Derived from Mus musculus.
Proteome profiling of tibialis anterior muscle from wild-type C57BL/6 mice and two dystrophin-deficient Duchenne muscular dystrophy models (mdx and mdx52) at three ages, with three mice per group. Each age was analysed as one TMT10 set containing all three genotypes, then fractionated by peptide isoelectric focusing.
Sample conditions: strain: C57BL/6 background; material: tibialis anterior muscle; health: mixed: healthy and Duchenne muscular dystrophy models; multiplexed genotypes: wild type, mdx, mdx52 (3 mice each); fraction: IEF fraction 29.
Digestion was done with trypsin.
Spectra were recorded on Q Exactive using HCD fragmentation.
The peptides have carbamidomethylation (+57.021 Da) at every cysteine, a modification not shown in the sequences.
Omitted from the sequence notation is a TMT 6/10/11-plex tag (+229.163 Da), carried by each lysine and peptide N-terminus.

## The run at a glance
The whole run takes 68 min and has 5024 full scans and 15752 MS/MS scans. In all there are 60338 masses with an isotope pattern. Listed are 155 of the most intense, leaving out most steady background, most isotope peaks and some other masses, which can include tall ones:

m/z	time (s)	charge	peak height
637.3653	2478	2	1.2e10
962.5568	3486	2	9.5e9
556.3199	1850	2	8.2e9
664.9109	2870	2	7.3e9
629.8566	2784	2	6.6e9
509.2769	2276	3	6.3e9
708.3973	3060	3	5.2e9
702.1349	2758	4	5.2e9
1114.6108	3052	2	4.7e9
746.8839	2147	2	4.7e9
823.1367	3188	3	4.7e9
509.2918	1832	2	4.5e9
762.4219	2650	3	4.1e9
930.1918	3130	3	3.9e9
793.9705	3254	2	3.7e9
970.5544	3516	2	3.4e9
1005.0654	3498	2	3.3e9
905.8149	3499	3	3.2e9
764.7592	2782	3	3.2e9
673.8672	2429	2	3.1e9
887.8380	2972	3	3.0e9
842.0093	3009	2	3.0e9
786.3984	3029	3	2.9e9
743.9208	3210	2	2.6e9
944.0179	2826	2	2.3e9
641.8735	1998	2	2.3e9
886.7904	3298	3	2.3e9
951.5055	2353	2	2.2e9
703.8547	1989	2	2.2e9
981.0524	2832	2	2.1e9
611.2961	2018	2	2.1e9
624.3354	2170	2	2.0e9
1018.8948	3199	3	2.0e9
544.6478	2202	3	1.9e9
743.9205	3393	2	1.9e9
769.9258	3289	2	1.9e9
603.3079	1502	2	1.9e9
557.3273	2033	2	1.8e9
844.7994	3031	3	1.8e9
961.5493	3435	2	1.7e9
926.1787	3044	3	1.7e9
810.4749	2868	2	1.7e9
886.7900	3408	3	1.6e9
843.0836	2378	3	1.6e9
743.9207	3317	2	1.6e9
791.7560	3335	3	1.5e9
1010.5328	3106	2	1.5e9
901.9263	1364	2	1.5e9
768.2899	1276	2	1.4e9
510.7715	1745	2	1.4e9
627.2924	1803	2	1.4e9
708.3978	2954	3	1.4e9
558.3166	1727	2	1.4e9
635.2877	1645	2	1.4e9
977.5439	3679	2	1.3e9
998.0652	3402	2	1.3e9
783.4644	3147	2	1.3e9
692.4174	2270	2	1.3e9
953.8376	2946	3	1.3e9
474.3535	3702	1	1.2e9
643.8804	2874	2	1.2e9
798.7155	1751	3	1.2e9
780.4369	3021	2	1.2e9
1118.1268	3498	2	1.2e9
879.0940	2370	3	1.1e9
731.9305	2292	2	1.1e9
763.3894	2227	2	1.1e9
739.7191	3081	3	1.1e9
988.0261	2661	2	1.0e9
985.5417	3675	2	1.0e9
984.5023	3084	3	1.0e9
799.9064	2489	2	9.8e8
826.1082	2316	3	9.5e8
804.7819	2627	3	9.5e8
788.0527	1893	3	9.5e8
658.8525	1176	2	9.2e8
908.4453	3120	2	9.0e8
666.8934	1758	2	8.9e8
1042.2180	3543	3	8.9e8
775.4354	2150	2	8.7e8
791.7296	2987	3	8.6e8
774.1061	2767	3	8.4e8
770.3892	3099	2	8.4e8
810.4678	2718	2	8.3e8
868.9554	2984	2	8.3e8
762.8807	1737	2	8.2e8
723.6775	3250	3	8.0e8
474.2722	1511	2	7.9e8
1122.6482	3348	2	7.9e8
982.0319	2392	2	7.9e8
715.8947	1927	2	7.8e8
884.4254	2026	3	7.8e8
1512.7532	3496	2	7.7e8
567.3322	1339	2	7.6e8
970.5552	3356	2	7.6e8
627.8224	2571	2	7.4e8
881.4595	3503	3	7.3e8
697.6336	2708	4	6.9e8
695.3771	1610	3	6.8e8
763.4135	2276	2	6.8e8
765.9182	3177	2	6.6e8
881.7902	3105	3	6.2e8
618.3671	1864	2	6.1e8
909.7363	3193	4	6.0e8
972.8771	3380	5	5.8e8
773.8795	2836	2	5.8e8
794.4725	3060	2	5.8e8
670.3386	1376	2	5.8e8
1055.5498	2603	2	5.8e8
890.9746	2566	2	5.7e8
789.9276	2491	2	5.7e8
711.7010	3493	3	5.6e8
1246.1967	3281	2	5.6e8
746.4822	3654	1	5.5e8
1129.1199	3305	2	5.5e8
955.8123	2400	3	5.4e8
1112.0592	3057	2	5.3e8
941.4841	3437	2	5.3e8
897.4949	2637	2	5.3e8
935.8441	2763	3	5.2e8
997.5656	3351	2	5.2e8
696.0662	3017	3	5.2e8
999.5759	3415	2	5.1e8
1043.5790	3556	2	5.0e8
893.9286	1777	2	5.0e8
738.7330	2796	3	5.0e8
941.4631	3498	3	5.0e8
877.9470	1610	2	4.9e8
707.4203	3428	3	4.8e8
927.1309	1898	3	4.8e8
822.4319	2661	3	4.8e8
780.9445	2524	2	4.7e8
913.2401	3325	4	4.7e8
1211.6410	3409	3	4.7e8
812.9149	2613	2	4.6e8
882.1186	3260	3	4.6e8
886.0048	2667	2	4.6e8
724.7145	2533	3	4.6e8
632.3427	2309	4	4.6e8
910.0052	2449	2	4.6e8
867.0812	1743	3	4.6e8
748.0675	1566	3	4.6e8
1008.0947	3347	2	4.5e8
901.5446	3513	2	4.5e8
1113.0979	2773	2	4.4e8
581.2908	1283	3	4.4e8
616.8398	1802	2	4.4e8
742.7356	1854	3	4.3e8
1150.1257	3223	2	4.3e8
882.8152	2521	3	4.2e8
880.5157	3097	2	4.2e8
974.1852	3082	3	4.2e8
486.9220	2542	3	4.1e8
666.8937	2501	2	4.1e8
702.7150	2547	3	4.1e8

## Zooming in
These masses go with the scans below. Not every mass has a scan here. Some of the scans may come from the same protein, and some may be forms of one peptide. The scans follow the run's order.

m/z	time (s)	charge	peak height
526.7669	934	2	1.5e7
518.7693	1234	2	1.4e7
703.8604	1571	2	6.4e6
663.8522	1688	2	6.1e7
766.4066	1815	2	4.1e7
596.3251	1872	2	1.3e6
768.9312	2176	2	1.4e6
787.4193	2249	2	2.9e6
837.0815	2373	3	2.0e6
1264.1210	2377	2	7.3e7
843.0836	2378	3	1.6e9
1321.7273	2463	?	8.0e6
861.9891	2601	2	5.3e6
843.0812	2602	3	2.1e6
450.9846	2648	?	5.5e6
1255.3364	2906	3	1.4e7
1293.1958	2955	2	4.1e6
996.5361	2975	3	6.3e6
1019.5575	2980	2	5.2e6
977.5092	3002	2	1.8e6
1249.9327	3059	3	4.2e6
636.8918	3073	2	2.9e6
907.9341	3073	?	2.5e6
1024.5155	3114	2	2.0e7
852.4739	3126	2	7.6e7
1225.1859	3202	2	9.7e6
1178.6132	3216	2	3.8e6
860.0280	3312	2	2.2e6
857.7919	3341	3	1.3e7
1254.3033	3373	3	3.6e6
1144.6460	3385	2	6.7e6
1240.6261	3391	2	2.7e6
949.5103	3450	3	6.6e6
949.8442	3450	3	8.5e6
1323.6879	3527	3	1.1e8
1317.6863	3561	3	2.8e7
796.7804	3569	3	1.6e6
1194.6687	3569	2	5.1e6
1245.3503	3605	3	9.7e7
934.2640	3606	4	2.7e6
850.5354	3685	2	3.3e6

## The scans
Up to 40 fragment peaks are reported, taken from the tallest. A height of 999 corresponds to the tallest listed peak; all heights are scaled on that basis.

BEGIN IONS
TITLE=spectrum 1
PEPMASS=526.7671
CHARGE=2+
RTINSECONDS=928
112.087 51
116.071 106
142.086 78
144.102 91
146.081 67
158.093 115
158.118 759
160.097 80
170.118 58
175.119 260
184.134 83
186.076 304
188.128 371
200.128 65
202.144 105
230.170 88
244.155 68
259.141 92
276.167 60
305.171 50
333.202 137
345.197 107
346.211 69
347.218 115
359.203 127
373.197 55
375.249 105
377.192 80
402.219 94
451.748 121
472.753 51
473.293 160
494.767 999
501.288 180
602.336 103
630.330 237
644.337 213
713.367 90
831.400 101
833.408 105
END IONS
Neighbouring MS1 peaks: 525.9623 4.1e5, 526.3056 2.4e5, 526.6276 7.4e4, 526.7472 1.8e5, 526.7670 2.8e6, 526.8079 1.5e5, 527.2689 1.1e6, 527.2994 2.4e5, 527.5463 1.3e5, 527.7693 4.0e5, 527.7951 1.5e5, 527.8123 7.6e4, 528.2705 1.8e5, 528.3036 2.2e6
Suggested sequence: DGVEM(ox)TR - very strong
Annotation: 175.119 = y1, 276.167 = y2, 345.197 = b1, 402.219 = b2, 501.288 = b3, 630.330 = b4, 158.093 = y1-17, 259.141 = y2-17, 359.203 = y3-64, 644.337 = y6-64, 713.367 = b5-64, 473.293 = a3, 602.336 = a4, 494.767 = parent-64^2, 112.087 = immonium R-17, 230.170 = intact tag

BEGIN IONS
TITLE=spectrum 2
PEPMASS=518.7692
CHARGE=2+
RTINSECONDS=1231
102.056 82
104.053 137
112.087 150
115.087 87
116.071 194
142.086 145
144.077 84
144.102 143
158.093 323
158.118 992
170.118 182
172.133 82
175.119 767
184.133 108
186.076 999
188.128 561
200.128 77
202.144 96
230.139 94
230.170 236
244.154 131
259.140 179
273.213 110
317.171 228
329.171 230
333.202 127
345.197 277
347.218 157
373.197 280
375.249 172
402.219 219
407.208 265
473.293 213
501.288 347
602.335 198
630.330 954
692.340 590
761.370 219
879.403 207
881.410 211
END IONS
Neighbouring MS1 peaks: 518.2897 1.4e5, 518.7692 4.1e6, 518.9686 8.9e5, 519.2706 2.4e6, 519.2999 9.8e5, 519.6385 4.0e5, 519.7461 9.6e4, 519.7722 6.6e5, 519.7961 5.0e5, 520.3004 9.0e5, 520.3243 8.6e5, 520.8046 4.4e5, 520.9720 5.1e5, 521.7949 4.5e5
Relative to scan 1, the neutral mass is about 16.00 Da lighter. The peaks in common include that scan's b1, b2, b3, b4 and y1.
Suggested sequence: DGVEMTR - very strong
Annotation: 175.119 = y1, 407.208 = y3, 692.340 = y6, 345.197 = b1, 402.219 = b2, 501.288 = b3, 630.330 = b4, 761.370 = b5, 158.093 = y1-17, 259.140 = y2-17, 473.293 = a3, 602.335 = a4, 102.056 = immonium E, 104.053 = immonium M, 112.087 = immonium R-17, 230.170 = intact tag

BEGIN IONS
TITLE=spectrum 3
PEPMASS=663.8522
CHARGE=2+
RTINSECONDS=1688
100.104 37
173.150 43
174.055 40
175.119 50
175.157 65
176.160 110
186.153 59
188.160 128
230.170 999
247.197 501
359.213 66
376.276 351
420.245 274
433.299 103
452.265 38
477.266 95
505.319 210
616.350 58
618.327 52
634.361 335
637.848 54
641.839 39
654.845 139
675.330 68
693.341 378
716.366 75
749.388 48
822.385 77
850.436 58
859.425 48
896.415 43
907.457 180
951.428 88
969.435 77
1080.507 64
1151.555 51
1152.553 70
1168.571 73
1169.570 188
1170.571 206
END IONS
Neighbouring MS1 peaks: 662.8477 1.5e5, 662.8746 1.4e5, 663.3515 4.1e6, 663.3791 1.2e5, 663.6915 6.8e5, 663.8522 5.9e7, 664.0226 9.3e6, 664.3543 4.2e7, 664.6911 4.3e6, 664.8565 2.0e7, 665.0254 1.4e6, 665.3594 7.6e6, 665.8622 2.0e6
Suggested sequence: W(kyn)GTDEEK - strong
Annotation: 376.276 = y1, 505.319 = y2, 634.361 = y3, 749.388 = y4, 850.436 = y5, 907.457 = y6, 420.245 = b1, 477.266 = b2, 693.341 = b4, 822.385 = b5, 951.428 = b6, 616.350 = y3-18, 675.330 = b4-18, 654.845 = parent-18^2, 230.170 = intact tag

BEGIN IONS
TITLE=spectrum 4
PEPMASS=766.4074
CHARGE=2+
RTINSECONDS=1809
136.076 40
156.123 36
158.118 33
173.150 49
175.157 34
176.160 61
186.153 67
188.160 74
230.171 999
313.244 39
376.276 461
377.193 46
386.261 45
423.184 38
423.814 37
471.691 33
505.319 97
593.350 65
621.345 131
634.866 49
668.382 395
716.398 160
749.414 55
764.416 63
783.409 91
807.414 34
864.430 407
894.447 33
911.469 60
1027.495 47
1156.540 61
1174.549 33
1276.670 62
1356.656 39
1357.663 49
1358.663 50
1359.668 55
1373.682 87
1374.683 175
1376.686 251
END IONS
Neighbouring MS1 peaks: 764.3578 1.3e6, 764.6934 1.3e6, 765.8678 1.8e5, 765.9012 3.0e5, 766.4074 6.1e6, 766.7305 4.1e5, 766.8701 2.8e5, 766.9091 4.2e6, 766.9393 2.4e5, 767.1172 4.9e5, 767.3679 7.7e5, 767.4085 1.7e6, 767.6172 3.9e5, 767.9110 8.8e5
Suggested sequence: none found

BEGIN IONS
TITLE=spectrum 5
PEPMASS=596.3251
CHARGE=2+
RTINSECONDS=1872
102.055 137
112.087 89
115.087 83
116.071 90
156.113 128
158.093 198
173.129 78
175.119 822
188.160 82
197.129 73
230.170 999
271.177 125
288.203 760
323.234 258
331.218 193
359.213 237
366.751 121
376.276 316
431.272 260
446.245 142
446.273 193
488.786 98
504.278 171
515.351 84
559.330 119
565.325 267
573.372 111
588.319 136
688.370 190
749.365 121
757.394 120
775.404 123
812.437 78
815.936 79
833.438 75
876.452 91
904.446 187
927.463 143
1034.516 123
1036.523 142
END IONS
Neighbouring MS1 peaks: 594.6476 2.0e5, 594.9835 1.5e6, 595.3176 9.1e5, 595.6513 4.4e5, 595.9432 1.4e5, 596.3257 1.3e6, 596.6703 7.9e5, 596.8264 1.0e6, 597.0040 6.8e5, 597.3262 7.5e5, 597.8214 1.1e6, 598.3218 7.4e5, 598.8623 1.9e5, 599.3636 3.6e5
Suggested sequence: ESIESEIR - very strong
Annotation: 175.119 = y1, 288.203 = y2, 504.278 = y4, 833.438 = y7, 359.213 = b1, 446.245 = b2, 559.330 = b3, 688.370 = b4, 775.404 = b5, 904.446 = b6, 158.093 = y1-17, 271.177 = y2-17, 757.394 = b5-18, 331.218 = a1, 876.452 = a6, 102.055 = immonium E, 112.087 = immonium R-17, 230.170 = intact tag

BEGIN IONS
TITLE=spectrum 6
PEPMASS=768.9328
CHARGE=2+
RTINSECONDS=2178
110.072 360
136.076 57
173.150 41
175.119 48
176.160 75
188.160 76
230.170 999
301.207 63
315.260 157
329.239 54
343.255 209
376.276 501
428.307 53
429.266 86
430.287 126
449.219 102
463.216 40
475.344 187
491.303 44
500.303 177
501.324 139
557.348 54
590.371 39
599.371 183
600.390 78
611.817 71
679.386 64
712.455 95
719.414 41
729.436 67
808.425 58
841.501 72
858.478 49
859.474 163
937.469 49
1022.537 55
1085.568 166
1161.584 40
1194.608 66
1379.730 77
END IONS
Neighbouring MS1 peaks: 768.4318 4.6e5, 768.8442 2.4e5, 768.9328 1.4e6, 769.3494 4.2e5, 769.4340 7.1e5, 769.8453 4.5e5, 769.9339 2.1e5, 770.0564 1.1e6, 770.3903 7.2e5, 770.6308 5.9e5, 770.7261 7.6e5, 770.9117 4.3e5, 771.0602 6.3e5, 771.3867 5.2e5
Suggested sequence: LSAVEESTDK - very strong
Annotation: 376.276 = y1, 491.303 = y2, 679.386 = y4, 808.425 = y5, 937.469 = y6, 1194.608 = y9, 343.255 = b1, 430.287 = b2, 501.324 = b3, 600.390 = b4, 729.436 = b5, 858.478 = b6, 1161.584 = b9, 315.260 = a1, 230.170 = intact tag

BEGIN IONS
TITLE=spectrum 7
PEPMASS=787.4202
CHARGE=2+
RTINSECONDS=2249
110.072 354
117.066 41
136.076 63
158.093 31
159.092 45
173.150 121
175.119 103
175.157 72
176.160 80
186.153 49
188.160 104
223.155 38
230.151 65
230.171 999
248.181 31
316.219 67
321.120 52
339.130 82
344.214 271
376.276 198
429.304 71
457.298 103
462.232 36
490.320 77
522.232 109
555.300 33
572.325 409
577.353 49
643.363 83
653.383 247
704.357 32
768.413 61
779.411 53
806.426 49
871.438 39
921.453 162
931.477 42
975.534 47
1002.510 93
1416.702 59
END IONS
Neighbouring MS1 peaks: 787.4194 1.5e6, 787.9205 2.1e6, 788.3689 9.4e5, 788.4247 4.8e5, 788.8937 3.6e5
Suggested sequence: NLDAYDYNK - very strong
Annotation: 376.276 = y1, 490.320 = y2, 653.383 = y3, 768.413 = y4, 931.477 = y5, 1002.510 = y6, 344.214 = b1, 457.298 = b2, 572.325 = b3, 643.363 = b4, 806.426 = b5, 921.453 = b6, 555.300 = b3-17, 316.219 = a1, 429.304 = a2, 136.076 = immonium Y, 230.171 = intact tag

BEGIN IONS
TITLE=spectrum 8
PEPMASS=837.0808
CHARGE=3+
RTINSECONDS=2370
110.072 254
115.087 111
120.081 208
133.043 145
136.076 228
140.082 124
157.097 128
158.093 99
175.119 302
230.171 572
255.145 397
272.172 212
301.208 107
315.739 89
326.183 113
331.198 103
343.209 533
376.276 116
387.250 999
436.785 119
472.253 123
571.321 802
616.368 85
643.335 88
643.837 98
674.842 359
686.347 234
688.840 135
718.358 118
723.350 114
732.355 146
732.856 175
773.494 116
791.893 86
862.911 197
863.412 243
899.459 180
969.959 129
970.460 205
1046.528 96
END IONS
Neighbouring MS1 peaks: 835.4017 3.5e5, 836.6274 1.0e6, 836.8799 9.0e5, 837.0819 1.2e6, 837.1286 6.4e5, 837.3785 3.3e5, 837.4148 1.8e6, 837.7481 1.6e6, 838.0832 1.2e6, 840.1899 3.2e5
Suggested sequence: AKDVCD(-h2o)SCSFNVDVEAPR - moderate / AKDVCDS(-h2o)CSFNVDVEAPR - very weak
Same sequence; the site is what is uncertain.
Annotation under the best match: 175.119 = y1, 272.172 = y2, 343.209 = y3, 472.253 = y4, 571.321 = y5, 686.347 = y6, 899.459 = y8, 1046.528 = y9, 301.208 = b1, 773.494 = b3, 387.250 = b3^2, 436.785 = b4^2, 688.840 = b8^2, 732.355 = b9^2, 862.911 = b11^2, 969.959 = b13^2, 158.093 = y1-17, 255.145 = y2-17, 326.183 = y3-17, 723.350 = b9-18^2, 120.081 = immonium F, 133.043 = immonium C(cam), 230.171 = intact tag, 732.856 = b9^2+i, 863.412 = b11^2+i, 970.460 = b13^2+i

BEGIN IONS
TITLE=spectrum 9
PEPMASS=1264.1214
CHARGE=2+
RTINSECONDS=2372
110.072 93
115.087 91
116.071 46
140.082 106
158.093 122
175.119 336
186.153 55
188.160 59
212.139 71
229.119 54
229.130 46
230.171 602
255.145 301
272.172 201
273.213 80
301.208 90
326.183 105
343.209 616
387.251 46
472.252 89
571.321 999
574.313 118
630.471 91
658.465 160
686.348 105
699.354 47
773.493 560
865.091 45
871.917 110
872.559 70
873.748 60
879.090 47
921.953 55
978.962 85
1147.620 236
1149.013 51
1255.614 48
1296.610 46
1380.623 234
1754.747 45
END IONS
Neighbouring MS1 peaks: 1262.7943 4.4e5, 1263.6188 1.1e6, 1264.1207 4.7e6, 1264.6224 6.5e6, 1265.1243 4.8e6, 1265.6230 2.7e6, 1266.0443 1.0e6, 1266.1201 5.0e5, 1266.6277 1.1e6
Suggested sequence: AKDVCDSCSFNVDVEAPR - very strong
Annotation: 175.119 = y1, 272.172 = y2, 343.209 = y3, 472.252 = y4, 571.321 = y5, 686.348 = y6, 1380.623 = y12, 1754.747 = y15, 301.208 = b1, 658.465 = b2, 773.493 = b3, 872.559 = b4, 1147.620 = b6, 871.917 = b11^2, 978.962 = b13^2, 158.093 = y1-17, 255.145 = y2-17, 326.183 = y3-17, 273.213 = a1, 630.471 = a2, 1255.614 = parent-17^2, 229.119 = int. VE, 230.171 = intact tag

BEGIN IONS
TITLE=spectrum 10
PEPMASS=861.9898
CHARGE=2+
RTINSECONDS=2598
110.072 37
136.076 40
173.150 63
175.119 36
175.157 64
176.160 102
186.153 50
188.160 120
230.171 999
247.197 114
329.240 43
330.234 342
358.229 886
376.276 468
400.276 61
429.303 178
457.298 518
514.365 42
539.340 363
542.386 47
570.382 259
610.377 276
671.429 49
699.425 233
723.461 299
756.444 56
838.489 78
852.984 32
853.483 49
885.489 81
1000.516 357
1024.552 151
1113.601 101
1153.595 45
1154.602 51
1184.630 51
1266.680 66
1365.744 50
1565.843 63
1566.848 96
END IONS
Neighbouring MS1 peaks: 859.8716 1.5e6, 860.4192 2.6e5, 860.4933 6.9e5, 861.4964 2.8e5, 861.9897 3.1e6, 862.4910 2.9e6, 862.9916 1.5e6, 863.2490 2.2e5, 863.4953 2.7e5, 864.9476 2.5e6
Suggested sequence: QVLEGEDIAYK - very strong
Annotation: 376.276 = y1, 539.340 = y2, 610.377 = y3, 723.461 = y4, 838.489 = y5, 1024.552 = y7, 1153.595 = y8, 1266.680 = y9, 1365.744 = y10, 358.229 = b1, 457.298 = b2, 570.382 = b3, 699.425 = b4, 756.444 = b5, 885.489 = b6, 1000.516 = b7, 1113.601 = b8, 1184.630 = b9, 330.234 = a1, 429.303 = a2, 542.386 = a3, 671.429 = a4, 852.984 = parent-18^2, 853.483 = parent-17^2, 136.076 = immonium Y, 230.171 = intact tag, 1154.602 = y8+i

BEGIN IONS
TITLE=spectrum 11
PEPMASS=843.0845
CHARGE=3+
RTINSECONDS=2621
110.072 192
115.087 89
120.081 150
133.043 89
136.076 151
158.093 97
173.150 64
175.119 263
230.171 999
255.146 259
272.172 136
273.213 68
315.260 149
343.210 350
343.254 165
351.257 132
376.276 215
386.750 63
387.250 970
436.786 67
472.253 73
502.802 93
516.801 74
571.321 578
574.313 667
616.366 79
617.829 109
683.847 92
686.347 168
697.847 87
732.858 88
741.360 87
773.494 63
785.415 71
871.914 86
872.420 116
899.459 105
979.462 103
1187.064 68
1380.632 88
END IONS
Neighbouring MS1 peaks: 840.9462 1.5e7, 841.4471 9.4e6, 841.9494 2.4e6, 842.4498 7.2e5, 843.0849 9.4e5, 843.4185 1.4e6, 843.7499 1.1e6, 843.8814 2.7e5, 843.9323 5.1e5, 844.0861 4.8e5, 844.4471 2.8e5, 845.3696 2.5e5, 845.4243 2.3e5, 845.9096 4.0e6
The same neutral mass as scan 9, at another charge, but 4 min later. Shared peaks include that scan's b11^2, y1, y2, y3, y4, y5, y6 and y12.
Suggested sequence: AKDVCDSCSFNVDVEAPR - very strong
Annotation: 175.119 = y1, 272.172 = y2, 343.210 = y3, 472.253 = y4, 571.321 = y5, 686.347 = y6, 785.415 = y7, 899.459 = y8, 1380.632 = y12, 773.494 = b3, 387.250 = b3^2, 436.786 = b4^2, 516.801 = b5^2, 574.313 = b6^2, 617.829 = b7^2, 697.847 = b8^2, 741.360 = b9^2, 871.914 = b11^2, 158.093 = y1-17, 255.146 = y2-17, 273.213 = a1, 120.081 = immonium F, 133.043 = immonium C(cam), 230.171 = intact tag, 872.420 = b11^2+i

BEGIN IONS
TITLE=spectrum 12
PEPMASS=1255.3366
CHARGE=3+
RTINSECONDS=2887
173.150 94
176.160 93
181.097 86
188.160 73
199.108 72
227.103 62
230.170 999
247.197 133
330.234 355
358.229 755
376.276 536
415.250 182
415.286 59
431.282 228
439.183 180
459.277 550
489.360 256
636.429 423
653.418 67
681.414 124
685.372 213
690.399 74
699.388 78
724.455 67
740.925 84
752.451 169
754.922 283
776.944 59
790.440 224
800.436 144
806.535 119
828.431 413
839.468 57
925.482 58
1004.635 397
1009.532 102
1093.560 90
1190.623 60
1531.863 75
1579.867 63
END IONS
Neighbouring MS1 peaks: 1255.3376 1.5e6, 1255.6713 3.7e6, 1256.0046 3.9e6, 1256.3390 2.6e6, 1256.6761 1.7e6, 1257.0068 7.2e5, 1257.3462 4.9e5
Suggested sequence: QTPEE(me)PPKEAPPEDQSPTAEEPTGIFLK - moderate / QTPE(me)EPPKEAPPEDQSPTAEEPTGIFLK - very weak
Same sequence; the site is what is uncertain.
Annotation under the best match: 376.276 = y1, 489.360 = y2, 636.429 = y3, 806.535 = y5, 1004.635 = y7, 1531.863 = y12, 358.229 = b1, 459.277 = b2, 685.372 = b4, 828.431 = b5, 925.482 = b6, 690.399 = b8^2, 754.922 = b9^2, 1579.867 = b10, 790.440 = b10^2, 1009.532 = b14^2, 330.234 = a1, 431.282 = a2, 800.436 = a5, 181.097 = int. TP-18, 199.108 = int. TP, 227.103 = int. PE, 439.183 = int. PPED, 681.414 = int. PPKE, 752.451 = int. PPKEA, 230.170 = intact tag

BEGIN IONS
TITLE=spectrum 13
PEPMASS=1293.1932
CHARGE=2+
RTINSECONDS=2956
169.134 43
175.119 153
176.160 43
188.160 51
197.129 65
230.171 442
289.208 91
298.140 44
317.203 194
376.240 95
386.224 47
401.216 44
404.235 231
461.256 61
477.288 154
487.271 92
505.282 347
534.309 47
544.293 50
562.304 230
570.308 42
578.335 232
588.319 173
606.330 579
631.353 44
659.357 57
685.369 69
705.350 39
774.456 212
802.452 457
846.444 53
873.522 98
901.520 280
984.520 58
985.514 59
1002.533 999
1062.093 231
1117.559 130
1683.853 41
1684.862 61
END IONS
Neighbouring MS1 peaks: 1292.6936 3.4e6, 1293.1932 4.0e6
Suggested sequence: SSTTPVVPAEGLVN(deam)GVGASGGVSGVR with an M+1 precursor - strong
Annotation: 175.119 = y1, 631.353 = y7, 846.444 = y10, 1002.533 = y12, 1117.559 = y13, 1683.853 = y19, 317.203 = b1, 404.235 = b2, 505.282 = b3, 606.330 = b4, 802.452 = b6, 901.520 = b7, 401.216 = y4-17, 984.520 = y12-18, 985.514 = y12-17, 386.224 = b2-18, 487.271 = b3-18, 588.319 = b4-18, 685.369 = b5-18, 289.208 = a1, 376.240 = a2, 477.288 = a3, 578.335 = a4, 774.456 = a6, 873.522 = a7, 169.134 = int. PV-28, 197.129 = int. PV, 298.140 = int. PAE, 230.171 = intact tag, 1684.862 = y19+i

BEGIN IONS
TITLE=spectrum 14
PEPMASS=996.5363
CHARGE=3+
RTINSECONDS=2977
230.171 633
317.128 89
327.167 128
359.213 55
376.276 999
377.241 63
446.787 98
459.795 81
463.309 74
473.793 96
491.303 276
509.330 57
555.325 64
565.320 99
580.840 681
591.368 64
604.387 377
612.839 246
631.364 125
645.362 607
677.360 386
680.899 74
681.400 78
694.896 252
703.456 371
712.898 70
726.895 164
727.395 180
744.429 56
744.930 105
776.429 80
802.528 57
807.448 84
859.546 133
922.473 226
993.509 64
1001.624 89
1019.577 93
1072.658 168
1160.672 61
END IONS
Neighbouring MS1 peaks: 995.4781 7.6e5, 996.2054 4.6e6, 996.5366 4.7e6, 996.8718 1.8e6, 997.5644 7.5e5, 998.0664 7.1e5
Suggested sequence: EKM(ox)FVDEVVTGQECGVVLDK with an M+2 precursor - very strong
Annotation: 376.276 = y1, 491.303 = y2, 604.387 = y3, 703.456 = y4, 802.528 = y5, 859.546 = y6, 1019.577 = y7, 359.213 = b1, 555.325 = b5^2, 612.839 = b6^2, 677.360 = b7^2, 726.895 = b8^2, 776.429 = b9^2, 1160.672 = b6-64, 317.128 = int. CGV, 230.171 = intact tag, 727.395 = b8^2+i

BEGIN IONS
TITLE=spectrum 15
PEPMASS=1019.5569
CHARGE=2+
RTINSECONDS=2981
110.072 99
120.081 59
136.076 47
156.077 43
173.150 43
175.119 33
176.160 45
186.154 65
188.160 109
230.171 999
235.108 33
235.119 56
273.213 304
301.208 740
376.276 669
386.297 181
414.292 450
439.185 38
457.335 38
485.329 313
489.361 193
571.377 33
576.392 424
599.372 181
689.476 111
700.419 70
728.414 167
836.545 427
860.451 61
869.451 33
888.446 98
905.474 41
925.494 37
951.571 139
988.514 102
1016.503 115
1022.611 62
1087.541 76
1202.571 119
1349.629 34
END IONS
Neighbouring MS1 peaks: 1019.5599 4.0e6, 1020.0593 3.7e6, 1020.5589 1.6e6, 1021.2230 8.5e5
Suggested sequence: AIANECQAN(deam)FISIK - very strong
Annotation: 376.276 = y1, 489.361 = y2, 576.392 = y3, 689.476 = y4, 836.545 = y5, 951.571 = y6, 1022.611 = y7, 869.451 = y13^2, 301.208 = b1, 414.292 = b2, 485.329 = b3, 599.372 = b4, 728.414 = b5, 888.446 = b6, 1016.503 = b7, 1087.541 = b8, 1202.571 = b9, 1349.629 = b10, 860.451 = y13-18^2, 273.213 = a1, 386.297 = a2, 457.335 = a3, 571.377 = a4, 700.419 = a5, 988.514 = a7, 120.081 = immonium F, 230.171 = intact tag

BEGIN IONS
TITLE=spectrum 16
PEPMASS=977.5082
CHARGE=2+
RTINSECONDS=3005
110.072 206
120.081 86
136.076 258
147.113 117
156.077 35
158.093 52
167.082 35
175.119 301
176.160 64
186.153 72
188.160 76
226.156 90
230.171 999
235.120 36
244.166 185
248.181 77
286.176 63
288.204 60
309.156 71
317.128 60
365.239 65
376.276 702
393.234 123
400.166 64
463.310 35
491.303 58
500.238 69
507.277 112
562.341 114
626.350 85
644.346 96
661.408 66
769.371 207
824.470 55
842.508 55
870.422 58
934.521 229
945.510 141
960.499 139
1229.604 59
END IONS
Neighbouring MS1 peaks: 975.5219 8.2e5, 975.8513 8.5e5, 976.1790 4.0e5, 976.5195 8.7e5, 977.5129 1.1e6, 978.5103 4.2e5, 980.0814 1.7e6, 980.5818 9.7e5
Suggested sequence: YNFDTM(ox)IYVADK - very strong
Annotation: 376.276 = y1, 491.303 = y2, 562.341 = y3, 661.408 = y4, 824.470 = y5, 393.234 = b1, 507.277 = b2, 769.371 = b4, 870.422 = b5, 1229.604 = b8-64, 365.239 = a1, 626.350 = a3, 945.510 = parent-64^2, 120.081 = immonium F, 136.076 = immonium Y, 230.171 = intact tag

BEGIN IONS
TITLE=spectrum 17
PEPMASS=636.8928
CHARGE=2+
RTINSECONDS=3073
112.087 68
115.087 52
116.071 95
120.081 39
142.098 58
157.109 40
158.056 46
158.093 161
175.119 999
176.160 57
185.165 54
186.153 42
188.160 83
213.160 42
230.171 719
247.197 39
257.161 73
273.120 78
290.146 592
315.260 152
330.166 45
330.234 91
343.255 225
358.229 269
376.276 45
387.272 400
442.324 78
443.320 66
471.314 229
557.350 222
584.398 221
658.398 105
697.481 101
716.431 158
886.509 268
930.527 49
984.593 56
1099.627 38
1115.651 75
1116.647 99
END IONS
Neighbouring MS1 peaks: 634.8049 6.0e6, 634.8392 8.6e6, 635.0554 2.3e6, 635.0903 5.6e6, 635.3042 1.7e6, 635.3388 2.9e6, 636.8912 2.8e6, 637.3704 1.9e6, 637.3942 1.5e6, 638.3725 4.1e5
Suggested sequence: IVDTIDIVR - very strong
Annotation: 175.119 = y1, 387.272 = y3, 716.431 = y6, 930.527 = y8, 343.255 = b1, 442.324 = b2, 557.350 = b3, 658.398 = b4, 886.509 = b6, 157.109 = y1-18, 158.093 = y1-17, 257.161 = y2-17, 315.260 = a1, 185.165 = int. IV-28, 213.160 = int. IV, 330.166 = int. DTI, 112.087 = immonium R-17, 230.171 = intact tag
Likely also present: QLLLTADDR, 2+, precursor 637.37. Ions: 290.146 = y2, 471.314 = b2, 584.398 = b3, 697.481 = b4, 984.593 = b7, 1099.627 = b8

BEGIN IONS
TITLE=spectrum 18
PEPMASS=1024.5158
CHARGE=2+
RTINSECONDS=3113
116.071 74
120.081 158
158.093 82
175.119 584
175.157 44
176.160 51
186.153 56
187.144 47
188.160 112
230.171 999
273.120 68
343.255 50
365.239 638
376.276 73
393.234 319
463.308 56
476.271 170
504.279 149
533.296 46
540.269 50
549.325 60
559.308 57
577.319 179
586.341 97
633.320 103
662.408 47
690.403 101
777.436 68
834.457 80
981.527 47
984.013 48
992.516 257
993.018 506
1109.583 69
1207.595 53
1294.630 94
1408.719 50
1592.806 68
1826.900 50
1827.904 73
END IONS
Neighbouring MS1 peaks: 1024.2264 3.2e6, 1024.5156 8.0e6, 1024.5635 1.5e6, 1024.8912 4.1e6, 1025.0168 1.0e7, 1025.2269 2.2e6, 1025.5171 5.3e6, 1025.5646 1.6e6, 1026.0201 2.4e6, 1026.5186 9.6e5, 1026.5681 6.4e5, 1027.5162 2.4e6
Suggested sequence: YM(ox)TISGFQIEETIDR - very strong
Annotation: 175.119 = y1, 504.279 = y4, 633.320 = y5, 1207.595 = y10, 1294.630 = y11, 393.234 = b1, 540.269 = b2, 158.093 = y1-17, 273.120 = y2-17, 476.271 = b2-64, 577.319 = b3-64, 690.403 = b4-64, 777.436 = b5-64, 834.457 = b6-64, 981.527 = b7-64, 1109.583 = b8-64, 365.239 = a1, 992.516 = parent-64^2, 120.081 = immonium F, 230.171 = intact tag, 993.018 = parent-64^2+i

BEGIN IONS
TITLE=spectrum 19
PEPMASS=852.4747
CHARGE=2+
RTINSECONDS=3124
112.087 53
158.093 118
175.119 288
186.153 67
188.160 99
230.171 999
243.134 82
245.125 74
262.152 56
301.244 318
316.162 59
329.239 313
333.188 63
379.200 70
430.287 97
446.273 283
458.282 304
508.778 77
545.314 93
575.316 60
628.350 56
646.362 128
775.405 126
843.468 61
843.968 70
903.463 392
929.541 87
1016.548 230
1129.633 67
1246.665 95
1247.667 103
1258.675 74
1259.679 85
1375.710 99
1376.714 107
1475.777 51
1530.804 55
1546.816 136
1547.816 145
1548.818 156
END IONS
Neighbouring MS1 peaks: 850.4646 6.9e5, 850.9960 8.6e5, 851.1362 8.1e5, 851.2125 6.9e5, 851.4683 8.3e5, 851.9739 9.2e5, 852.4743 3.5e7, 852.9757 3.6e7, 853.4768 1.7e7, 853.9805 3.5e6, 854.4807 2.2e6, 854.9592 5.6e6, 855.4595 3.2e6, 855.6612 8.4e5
Suggested sequence: VESTEQLIEIASR - very strong
Annotation: 175.119 = y1, 262.152 = y2, 333.188 = y3, 446.273 = y4, 575.316 = y5, 929.541 = y8, 1246.665 = y11, 1375.710 = y12, 329.239 = b1, 458.282 = b2, 545.314 = b3, 646.362 = b4, 775.405 = b5, 903.463 = b6, 1016.548 = b7, 1129.633 = b8, 1258.675 = b9, 158.093 = y1-17, 245.125 = y2-17, 316.162 = y3-17, 628.350 = b4-18, 301.244 = a1, 430.287 = a2, 843.468 = parent-18^2, 843.968 = parent-17^2, 243.134 = int. IE, 112.087 = immonium R-17, 230.171 = intact tag, 1247.667 = y11+i, 1259.679 = b9+i, 1376.714 = y12+i

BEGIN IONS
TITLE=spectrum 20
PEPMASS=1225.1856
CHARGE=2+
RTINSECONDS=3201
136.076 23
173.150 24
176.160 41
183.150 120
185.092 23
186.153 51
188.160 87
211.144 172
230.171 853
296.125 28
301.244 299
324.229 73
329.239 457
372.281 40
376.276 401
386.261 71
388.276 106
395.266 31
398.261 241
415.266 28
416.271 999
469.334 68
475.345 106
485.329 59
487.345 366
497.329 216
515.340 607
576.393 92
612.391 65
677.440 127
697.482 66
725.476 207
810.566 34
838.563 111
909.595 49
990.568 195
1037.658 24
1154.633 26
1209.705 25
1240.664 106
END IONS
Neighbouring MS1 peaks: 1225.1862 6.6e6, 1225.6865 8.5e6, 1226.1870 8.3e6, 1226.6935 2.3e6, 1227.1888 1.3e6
Suggested sequence: VSVPLIAQGN(deam)SYPSETTVK - strong
Annotation: 376.276 = y1, 475.345 = y2, 576.393 = y3, 677.440 = y4, 990.568 = y7, 1240.664 = y9, 329.239 = b1, 416.271 = b2, 515.340 = b3, 612.391 = b4, 725.476 = b5, 838.563 = b6, 909.595 = b7, 1037.658 = b8, 1209.705 = b10, 398.261 = b2-18, 497.329 = b3-18, 301.244 = a1, 388.276 = a2, 487.345 = a3, 697.482 = a5, 810.566 = a6, 183.150 = int. PL-28, 185.092 = int. PS, 211.144 = int. PL, 324.229 = int. PLI, 395.266 = int. PLIA, 136.076 = immonium Y, 230.171 = intact tag

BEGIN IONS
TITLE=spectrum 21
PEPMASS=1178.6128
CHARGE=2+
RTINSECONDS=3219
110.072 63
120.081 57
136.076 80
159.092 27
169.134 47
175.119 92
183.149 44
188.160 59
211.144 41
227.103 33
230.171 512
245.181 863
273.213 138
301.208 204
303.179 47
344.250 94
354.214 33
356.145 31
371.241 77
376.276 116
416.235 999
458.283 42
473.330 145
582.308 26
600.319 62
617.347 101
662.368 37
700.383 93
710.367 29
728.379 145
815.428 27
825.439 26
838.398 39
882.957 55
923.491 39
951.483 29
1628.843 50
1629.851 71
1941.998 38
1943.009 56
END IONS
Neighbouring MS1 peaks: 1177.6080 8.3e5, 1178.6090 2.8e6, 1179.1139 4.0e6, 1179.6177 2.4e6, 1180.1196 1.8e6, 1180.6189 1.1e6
Suggested sequence: ADPSQPPSELGYTWNIPVR - strong
Annotation: 175.119 = y1, 371.241 = y3, 1628.843 = y14, 301.208 = b1, 416.235 = b2, 600.319 = b4, 728.379 = b5, 825.439 = b6, 354.214 = y3-17, 582.308 = b4-18, 710.367 = b5-18, 273.213 = a1, 700.383 = a5, 183.149 = int. IP-28, 211.144 = int. IP, 136.076 = immonium Y, 159.092 = immonium W, 230.171 = intact tag, 1629.851 = y14+i

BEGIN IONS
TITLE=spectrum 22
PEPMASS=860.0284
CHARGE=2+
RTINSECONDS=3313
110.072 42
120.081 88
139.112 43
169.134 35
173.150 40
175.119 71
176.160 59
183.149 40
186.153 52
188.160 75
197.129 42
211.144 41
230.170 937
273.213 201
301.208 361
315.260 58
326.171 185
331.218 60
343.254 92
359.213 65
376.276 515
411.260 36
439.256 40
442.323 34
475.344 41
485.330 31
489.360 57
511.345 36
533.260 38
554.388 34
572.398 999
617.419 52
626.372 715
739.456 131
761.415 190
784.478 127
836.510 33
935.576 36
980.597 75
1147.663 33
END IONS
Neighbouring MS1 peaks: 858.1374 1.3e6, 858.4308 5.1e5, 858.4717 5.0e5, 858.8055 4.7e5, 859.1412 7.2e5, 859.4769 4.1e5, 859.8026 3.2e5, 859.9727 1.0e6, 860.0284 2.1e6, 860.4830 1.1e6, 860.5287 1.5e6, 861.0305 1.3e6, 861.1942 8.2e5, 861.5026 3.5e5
Suggested sequence: APLDIPVPDPVK - very strong
Annotation: 376.276 = y1, 475.344 = y2, 572.398 = y3, 784.478 = y5, 980.597 = y7, 301.208 = b1, 511.345 = b3, 626.372 = b4, 739.456 = b5, 836.510 = b6, 935.576 = b7, 1147.663 = b9, 554.388 = y3-18, 273.213 = a1, 169.134 = int. PV-28, 183.149 = int. PL-28, 197.129 = int. PV, 211.144 = int. PL, 326.171 = int. PLD, 439.256 = int. PLDI, 230.170 = intact tag

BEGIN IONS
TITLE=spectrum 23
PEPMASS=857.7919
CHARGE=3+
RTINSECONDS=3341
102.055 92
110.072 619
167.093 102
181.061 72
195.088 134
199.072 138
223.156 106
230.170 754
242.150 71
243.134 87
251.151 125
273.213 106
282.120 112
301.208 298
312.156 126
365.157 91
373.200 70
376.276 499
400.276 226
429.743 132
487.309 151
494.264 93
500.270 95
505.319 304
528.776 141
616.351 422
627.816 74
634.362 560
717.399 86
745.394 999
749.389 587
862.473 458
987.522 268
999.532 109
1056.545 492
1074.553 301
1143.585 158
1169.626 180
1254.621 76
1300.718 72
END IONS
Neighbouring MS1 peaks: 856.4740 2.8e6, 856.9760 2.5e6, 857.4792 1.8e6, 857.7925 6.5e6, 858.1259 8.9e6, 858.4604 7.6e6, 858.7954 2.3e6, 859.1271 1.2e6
Suggested sequence: AVSEEIESILQSGHLDEEK - very strong
Annotation: 376.276 = y1, 505.319 = y2, 634.362 = y3, 749.389 = y4, 862.473 = y5, 999.532 = y6, 500.270 = y6^2, 1056.545 = y7, 528.776 = y7^2, 1143.585 = y8, 301.208 = b1, 400.276 = b2, 487.309 = b3, 616.351 = b4, 745.394 = b5, 987.522 = b7, 1074.553 = b8, 1300.718 = b10, 1254.621 = y9-17, 627.816 = y9-17^2, 1169.626 = b9-18, 273.213 = a1, 717.399 = a5, 167.093 = int. GH-28, 195.088 = int. GH, 223.156 = int. HL-28, 242.150 = int. LQ, 243.134 = int. EI, 251.151 = int. HL, 282.120 = int. SGH, 102.055 = immonium E, 110.072 = immonium H, 230.170 = intact tag

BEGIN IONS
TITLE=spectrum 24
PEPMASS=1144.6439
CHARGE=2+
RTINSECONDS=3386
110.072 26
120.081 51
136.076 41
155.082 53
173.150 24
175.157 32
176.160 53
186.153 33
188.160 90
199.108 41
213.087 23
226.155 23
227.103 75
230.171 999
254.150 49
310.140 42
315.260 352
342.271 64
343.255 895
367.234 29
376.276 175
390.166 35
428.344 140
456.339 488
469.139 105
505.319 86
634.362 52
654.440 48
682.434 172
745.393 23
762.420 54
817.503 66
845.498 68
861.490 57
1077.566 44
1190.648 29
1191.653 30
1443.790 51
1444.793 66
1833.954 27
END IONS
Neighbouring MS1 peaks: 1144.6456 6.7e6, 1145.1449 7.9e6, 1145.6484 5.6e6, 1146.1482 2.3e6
Suggested sequence: LLPEYPGVLSEVQEEK - very strong
Annotation: 376.276 = y1, 505.319 = y2, 634.362 = y3, 762.420 = y4, 861.490 = y5, 1077.566 = y7, 1190.648 = y8, 1443.790 = y11, 343.255 = b1, 456.339 = b2, 682.434 = b4, 845.498 = b5, 745.393 = y4-17, 315.260 = a1, 428.344 = a2, 654.440 = a4, 817.503 = a5, 155.082 = int. PG, 199.108 = int. PE-28, 227.103 = int. PE, 254.150 = int. PGV, 367.234 = int. PGVL, 390.166 = int. PEY, 136.076 = immonium Y, 230.171 = intact tag, 1191.653 = y8+i, 1444.793 = y11+i

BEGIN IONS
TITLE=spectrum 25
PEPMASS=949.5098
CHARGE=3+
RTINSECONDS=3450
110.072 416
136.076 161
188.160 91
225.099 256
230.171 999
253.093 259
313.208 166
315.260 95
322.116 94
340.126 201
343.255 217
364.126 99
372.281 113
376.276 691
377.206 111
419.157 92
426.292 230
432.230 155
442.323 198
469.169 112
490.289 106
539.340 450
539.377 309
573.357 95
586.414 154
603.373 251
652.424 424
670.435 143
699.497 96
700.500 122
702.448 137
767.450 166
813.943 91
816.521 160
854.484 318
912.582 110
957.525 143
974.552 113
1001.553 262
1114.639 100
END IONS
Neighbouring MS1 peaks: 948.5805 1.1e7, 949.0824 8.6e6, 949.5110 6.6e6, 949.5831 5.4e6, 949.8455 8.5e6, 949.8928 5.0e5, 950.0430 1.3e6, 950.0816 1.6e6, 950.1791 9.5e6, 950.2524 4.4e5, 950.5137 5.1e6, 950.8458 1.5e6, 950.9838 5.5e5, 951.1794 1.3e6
Suggested sequence: M(ox)IIYRDLISHDELFSDIYK with an M+1 precursor - very strong
Annotation: 376.276 = y1, 539.340 = y2, 652.424 = y3, 767.450 = y4, 854.484 = y5, 1001.553 = y6, 1114.639 = y7, 377.206 = b1, 490.289 = b2, 603.373 = b3, 426.292 = b2-64, 539.377 = b3-64, 225.099 = int. SH, 253.093 = int. HD, 322.116 = int. SHD-18, 340.126 = int. SHD, 469.169 = int. SHDE, 110.072 = immonium H, 136.076 = immonium Y, 230.171 = intact tag

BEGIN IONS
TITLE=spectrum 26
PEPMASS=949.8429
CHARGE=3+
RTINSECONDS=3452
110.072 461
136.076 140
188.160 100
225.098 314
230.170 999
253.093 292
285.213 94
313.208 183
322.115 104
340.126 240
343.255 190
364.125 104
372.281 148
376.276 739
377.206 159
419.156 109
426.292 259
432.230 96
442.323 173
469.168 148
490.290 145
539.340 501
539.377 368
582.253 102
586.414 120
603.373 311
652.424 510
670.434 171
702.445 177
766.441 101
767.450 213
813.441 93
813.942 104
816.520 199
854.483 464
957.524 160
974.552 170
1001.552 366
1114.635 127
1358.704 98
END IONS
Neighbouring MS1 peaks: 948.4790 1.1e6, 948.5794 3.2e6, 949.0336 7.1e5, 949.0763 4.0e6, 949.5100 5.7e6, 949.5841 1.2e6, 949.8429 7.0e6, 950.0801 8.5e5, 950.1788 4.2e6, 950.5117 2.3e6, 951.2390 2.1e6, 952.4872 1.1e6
Suggested sequence: M(ox)IIYRDLISHDELFSDIYK with an M+2 precursor - strong
Annotation: 376.276 = y1, 539.340 = y2, 652.424 = y3, 767.450 = y4, 854.483 = y5, 1001.552 = y6, 1114.635 = y7, 1358.704 = y9, 377.206 = b1, 490.290 = b2, 603.373 = b3, 766.441 = b4, 426.292 = b2-64, 539.377 = b3-64, 225.098 = int. SH, 253.093 = int. HD, 322.115 = int. SHD-18, 340.126 = int. SHD, 469.168 = int. SHDE, 110.072 = immonium H, 136.076 = immonium Y, 230.170 = intact tag

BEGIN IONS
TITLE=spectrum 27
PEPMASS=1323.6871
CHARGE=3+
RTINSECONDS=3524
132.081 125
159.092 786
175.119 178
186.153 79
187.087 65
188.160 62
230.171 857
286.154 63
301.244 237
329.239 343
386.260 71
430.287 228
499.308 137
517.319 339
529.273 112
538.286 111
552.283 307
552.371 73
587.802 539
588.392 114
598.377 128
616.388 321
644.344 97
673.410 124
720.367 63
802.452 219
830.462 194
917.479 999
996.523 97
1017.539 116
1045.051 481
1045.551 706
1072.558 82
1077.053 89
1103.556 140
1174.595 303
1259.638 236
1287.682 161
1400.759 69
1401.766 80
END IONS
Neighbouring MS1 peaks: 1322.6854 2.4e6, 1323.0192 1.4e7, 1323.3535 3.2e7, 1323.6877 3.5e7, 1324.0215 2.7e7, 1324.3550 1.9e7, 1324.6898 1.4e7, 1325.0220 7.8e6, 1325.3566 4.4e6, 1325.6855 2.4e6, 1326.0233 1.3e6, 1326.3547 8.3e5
Suggested sequence: VTSVGEDWAILVWEPPKYDGGQPVTGYLM(ox)ER with an M+2 precursor - moderate / VTSVGEDWAILVWEPPKYDGGQP(ox)VTGYLMER with an M+2 precursor - very weak / VTSVGEDWAILVWEP(ox)PKYDGGQPVTGYLMER with an M+2 precursor - very weak / VTSVGEDWAILVWEPP(ox)KYDGGQPVTGYLMER with an M+2 precursor - very weak
Same sequence; the site is what is uncertain.
Annotation under the best match: 175.119 = y1, 1077.053 = y17^2, 329.239 = b1, 430.287 = b2, 517.319 = b3, 616.388 = b4, 673.410 = b5, 802.452 = b6, 917.479 = b7, 1103.556 = b8, 1174.595 = b9, 1287.682 = b10, 1400.759 = b11, 286.154 = y2-18, 720.367 = y6-64, 1017.539 = y9-64, 1259.638 = y12-64, 1045.051 = y17-64^2, 499.308 = b3-18, 598.377 = b4-18, 301.244 = a1, 588.392 = a4, 552.371 = int. PPK, 830.462 = int. PPKYD, 159.092 = immonium W, 230.171 = intact tag, 1045.551 = y17-64^2+i, 1401.766 = b11+i

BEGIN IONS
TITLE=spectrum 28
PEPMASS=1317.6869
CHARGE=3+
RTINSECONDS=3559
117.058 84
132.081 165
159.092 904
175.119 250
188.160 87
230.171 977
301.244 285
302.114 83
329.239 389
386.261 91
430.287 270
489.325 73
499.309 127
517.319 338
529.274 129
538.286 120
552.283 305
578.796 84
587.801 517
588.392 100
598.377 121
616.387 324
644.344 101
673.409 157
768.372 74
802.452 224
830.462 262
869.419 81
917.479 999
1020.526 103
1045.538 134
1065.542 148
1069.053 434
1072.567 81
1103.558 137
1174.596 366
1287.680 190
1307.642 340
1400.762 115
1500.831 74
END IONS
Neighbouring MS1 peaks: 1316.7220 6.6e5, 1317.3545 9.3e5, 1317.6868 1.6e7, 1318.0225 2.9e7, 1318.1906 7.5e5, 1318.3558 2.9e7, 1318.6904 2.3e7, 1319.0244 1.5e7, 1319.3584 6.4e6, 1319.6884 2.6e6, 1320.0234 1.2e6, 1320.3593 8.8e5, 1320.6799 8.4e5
Suggested sequence: VTSVGEDWAILVWEPPKYDGGQPVTGYLMER - very strong
Annotation: 175.119 = y1, 768.372 = y6, 869.419 = y7, 1065.542 = y9, 1307.642 = y12, 1020.526 = y16^2, 1069.053 = y17^2, 329.239 = b1, 430.287 = b2, 517.319 = b3, 616.387 = b4, 673.409 = b5, 802.452 = b6, 917.479 = b7, 1103.558 = b8, 1174.596 = b9, 1287.680 = b10, 1400.762 = b11, 499.309 = b3-18, 598.377 = b4-18, 301.244 = a1, 489.325 = a3, 588.392 = a4, 302.114 = int. DW, 830.462 = int. PPKYD, 159.092 = immonium W, 230.171 = intact tag

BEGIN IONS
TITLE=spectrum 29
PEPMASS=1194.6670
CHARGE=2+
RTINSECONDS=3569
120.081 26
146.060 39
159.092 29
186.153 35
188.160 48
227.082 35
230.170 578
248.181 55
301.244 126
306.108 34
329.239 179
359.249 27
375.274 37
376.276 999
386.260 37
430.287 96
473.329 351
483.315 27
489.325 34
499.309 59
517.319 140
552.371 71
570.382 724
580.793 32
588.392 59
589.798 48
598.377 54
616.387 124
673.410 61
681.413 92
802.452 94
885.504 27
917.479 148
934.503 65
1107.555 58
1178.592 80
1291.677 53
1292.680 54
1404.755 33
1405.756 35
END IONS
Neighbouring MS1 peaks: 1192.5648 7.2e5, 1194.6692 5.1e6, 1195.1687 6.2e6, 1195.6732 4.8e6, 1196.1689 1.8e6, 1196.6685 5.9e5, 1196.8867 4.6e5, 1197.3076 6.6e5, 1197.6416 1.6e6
Relative to scan 28, this peptide measures about 1562.72 Da lighter. Shared peaks include that scan's b1, b2, b3, b4, b5, b6 and b7.
Suggested sequence: VTSVGEDW(kyn)AILVWEPPK - strong
Annotation: 376.276 = y1, 473.329 = y2, 570.382 = y3, 885.504 = y5, 329.239 = b1, 430.287 = b2, 517.319 = b3, 616.387 = b4, 673.410 = b5, 802.452 = b6, 917.479 = b7, 1107.555 = b8, 1178.592 = b9, 1291.677 = b10, 1404.755 = b11, 359.249 = y1-17, 552.371 = y3-18, 681.413 = y4-18, 499.309 = b3-18, 598.377 = b4-18, 301.244 = a1, 489.325 = a3, 588.392 = a4, 306.108 = int. DW(kyn), 159.092 = immonium W, 230.170 = intact tag, 1292.680 = b10+i, 1405.756 = b11+i

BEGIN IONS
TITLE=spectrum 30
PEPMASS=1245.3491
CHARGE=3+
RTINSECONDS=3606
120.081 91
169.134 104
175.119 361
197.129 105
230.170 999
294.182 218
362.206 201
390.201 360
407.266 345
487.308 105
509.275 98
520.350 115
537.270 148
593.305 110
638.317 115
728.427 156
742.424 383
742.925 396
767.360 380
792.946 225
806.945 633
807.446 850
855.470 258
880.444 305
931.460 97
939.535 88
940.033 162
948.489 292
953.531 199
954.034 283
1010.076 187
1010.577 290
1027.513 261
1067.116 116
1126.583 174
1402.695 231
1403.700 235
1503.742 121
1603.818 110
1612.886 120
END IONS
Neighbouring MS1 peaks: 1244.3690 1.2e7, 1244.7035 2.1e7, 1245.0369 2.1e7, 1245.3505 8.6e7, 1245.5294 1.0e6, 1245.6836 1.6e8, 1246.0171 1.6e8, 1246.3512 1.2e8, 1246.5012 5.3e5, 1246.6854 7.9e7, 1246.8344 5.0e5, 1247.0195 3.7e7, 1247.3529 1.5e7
Suggested sequence: CFTELFVKEPPVLIVTPLEDQQVFVGDR - very strong
Annotation: 175.119 = y1, 593.305 = y5, 948.489 = y8, 1402.695 = y12, 1503.742 = y13, 390.201 = b1, 537.270 = b2, 638.317 = b3, 767.360 = b4, 880.444 = b5, 1027.513 = b6, 1126.583 = b7, 742.424 = b8^2, 1612.886 = b9, 806.945 = b9^2, 855.470 = b10^2, 953.531 = b12^2, 1010.076 = b13^2, 931.460 = y8-17, 362.206 = a1, 509.275 = a2, 169.134 = int. PV-28, 197.129 = int. PV, 294.182 = int. PPV, 407.266 = int. PPVL, 487.308 = int. KE, 520.350 = int. PPVLI, 120.081 = immonium F, 230.170 = intact tag, 742.925 = b8^2+i, 807.446 = b9^2+i, 954.034 = b12^2+i, 1010.577 = b13^2+i, 1403.700 = y12+i

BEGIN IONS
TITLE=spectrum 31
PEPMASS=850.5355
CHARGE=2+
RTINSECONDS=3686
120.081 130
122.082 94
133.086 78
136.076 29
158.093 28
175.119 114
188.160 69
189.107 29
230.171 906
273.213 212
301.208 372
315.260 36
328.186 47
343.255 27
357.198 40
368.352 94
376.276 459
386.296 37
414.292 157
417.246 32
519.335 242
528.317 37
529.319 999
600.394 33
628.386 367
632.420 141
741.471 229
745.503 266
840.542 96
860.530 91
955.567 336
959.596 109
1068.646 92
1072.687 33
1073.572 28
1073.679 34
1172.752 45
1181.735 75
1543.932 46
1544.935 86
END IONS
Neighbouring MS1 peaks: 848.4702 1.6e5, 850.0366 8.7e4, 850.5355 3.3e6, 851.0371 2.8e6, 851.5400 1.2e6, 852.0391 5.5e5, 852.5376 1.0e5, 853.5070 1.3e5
Suggested sequence: ALDVIVDLLE(me)K - strong
Annotation: 376.276 = y1, 519.335 = y2, 632.420 = y3, 745.503 = y4, 860.530 = y5, 959.596 = y6, 1072.687 = y7, 301.208 = b1, 414.292 = b2, 529.319 = b3, 628.386 = b4, 741.471 = b5, 840.542 = b6, 955.567 = b7, 1068.646 = b8, 1181.735 = b9, 273.213 = a1, 386.296 = a2, 600.394 = a4, 328.186 = int. LDV, 230.171 = intact tag

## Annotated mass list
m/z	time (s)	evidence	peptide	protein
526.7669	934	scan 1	DGVEM(ox)TR	Mybpc2
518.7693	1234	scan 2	DGVEMTR	Mybpc2
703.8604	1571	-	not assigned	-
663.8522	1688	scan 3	W(kyn)GTDEEK	Anxa5
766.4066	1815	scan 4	not assigned	-
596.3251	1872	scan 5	ESIESEIR	Vcp
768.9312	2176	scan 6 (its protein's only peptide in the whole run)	LSAVEESTDK	Mlkl (rests on one peptide)
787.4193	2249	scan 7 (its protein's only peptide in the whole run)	NLDAYDYNK	Ankzf1 (rests on one peptide)
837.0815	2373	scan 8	AKDVCD(-h2o)SCSFNVDVEAPR (site uncertain)	Mybpc2
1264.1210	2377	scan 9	AKDVCDSCSFNVDVEAPR	Mybpc2
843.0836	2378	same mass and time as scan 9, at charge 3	AKDVCDSCSFNVDVEAPR	Mybpc2
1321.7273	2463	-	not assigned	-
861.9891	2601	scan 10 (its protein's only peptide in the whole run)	QVLEGEDIAYK	Lmnb2 (rests on one peptide)
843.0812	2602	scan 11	AKDVCDSCSFNVDVEAPR	Mybpc2
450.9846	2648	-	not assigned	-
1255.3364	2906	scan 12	QTPEE(me)PPKEAPPEDQSPTAEEPTGIFLK (site uncertain)	Mybpc2
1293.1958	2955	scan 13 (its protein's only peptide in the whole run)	SSTTPVVPAEGLVN(deam)GVGASGGVSGVR with an M+1 precursor	a variant or close relative of Ehbp1l1 (rests on one peptide)
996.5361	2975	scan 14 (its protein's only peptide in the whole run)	EKM(ox)FVDEVVTGQECGVVLDK with an M+2 precursor	Aars1 (rests on one peptide)
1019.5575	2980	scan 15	AIANECQAN(deam)FISIK	Vcp
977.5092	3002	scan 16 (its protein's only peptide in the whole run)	YNFDTM(ox)IYVADK	Rars2 (rests on one peptide)
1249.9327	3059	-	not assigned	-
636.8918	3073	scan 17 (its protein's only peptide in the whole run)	IVDTIDIVR	Pitpnm1 (rests on one peptide)
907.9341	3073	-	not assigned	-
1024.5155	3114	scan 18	YM(ox)TISGFQIEETIDR	Anxa5
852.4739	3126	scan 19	VESTEQLIEIASR	Lamc1
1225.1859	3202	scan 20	VSVPLIAQGN(deam)SYPSETTVK	Lamc1
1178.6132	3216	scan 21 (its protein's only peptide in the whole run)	ADPSQPPSELGYTWNIPVR	Enpep (rests on one peptide)
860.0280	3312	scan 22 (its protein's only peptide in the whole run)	APLDIPVPDPVK	Psme1 (rests on one peptide)
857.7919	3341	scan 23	AVSEEIESILQSGHLDEEK	Scrn3
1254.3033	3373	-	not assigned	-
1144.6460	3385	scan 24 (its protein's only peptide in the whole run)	LLPEYPGVLSEVQEEK	Dhfr (rests on one peptide)
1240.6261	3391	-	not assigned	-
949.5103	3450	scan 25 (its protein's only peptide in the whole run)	M(ox)IIYRDLISHDELFSDIYK with an M+1 precursor	Tpt1 (rests on one peptide)
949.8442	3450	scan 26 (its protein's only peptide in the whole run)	M(ox)IIYRDLISHDELFSDIYK with an M+2 precursor	Tpt1 (rests on one peptide)
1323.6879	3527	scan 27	VTSVGEDWAILVWEPPKYDGGQPVTGYLM(ox)ER with an M+2 precursor (site uncertain)	Mybpc2
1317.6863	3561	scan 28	VTSVGEDWAILVWEPPKYDGGQPVTGYLMER	Mybpc2
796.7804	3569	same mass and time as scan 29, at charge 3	VTSVGEDW(kyn)AILVWEPPK	Mybpc2
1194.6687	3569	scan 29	VTSVGEDW(kyn)AILVWEPPK	Mybpc2
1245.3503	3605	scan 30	CFTELFVKEPPVLIVTPLEDQQVFVGDR	Mybpc2
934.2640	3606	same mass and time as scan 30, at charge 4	CFTELFVKEPPVLIVTPLEDQQVFVGDR	Mybpc2
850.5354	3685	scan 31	ALDVIVDLLE(me)K	Scrn3

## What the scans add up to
- Scans 1, 2, 8, 9, 11, 12, 27, 28, 29 and 30: 6 peptides of Myosin-binding protein C, fast-type (Mybpc2, Q5XKE0). These scans cover residues 25-52, 136-153, 330-357, 376-382 and 642-672 of its 1136 residues.
- Scans 3 and 18: 2 peptides of Annexin A5 (Anxa5, P48036). These scans cover residues 185-191 and 211-225 of its 319 residues.
- Scans 5 and 15: 2 peptides of Transitional endoplasmic reticulum ATPase (Vcp, Q01853). These scans cover residues 530-543 and 701-708 of its 806 residues.
- Scans 19 and 20: 2 peptides of Laminin subunit gamma-1 (Lamc1, P02468). These scans cover residues 602-620 and 1136-1148 of its 1607 residues.
- Scans 23 and 31: 2 peptides of Secernin-3 (Scrn3, Q3TMH2). These scans cover residues 126-136 and 378-396 of its 418 residues.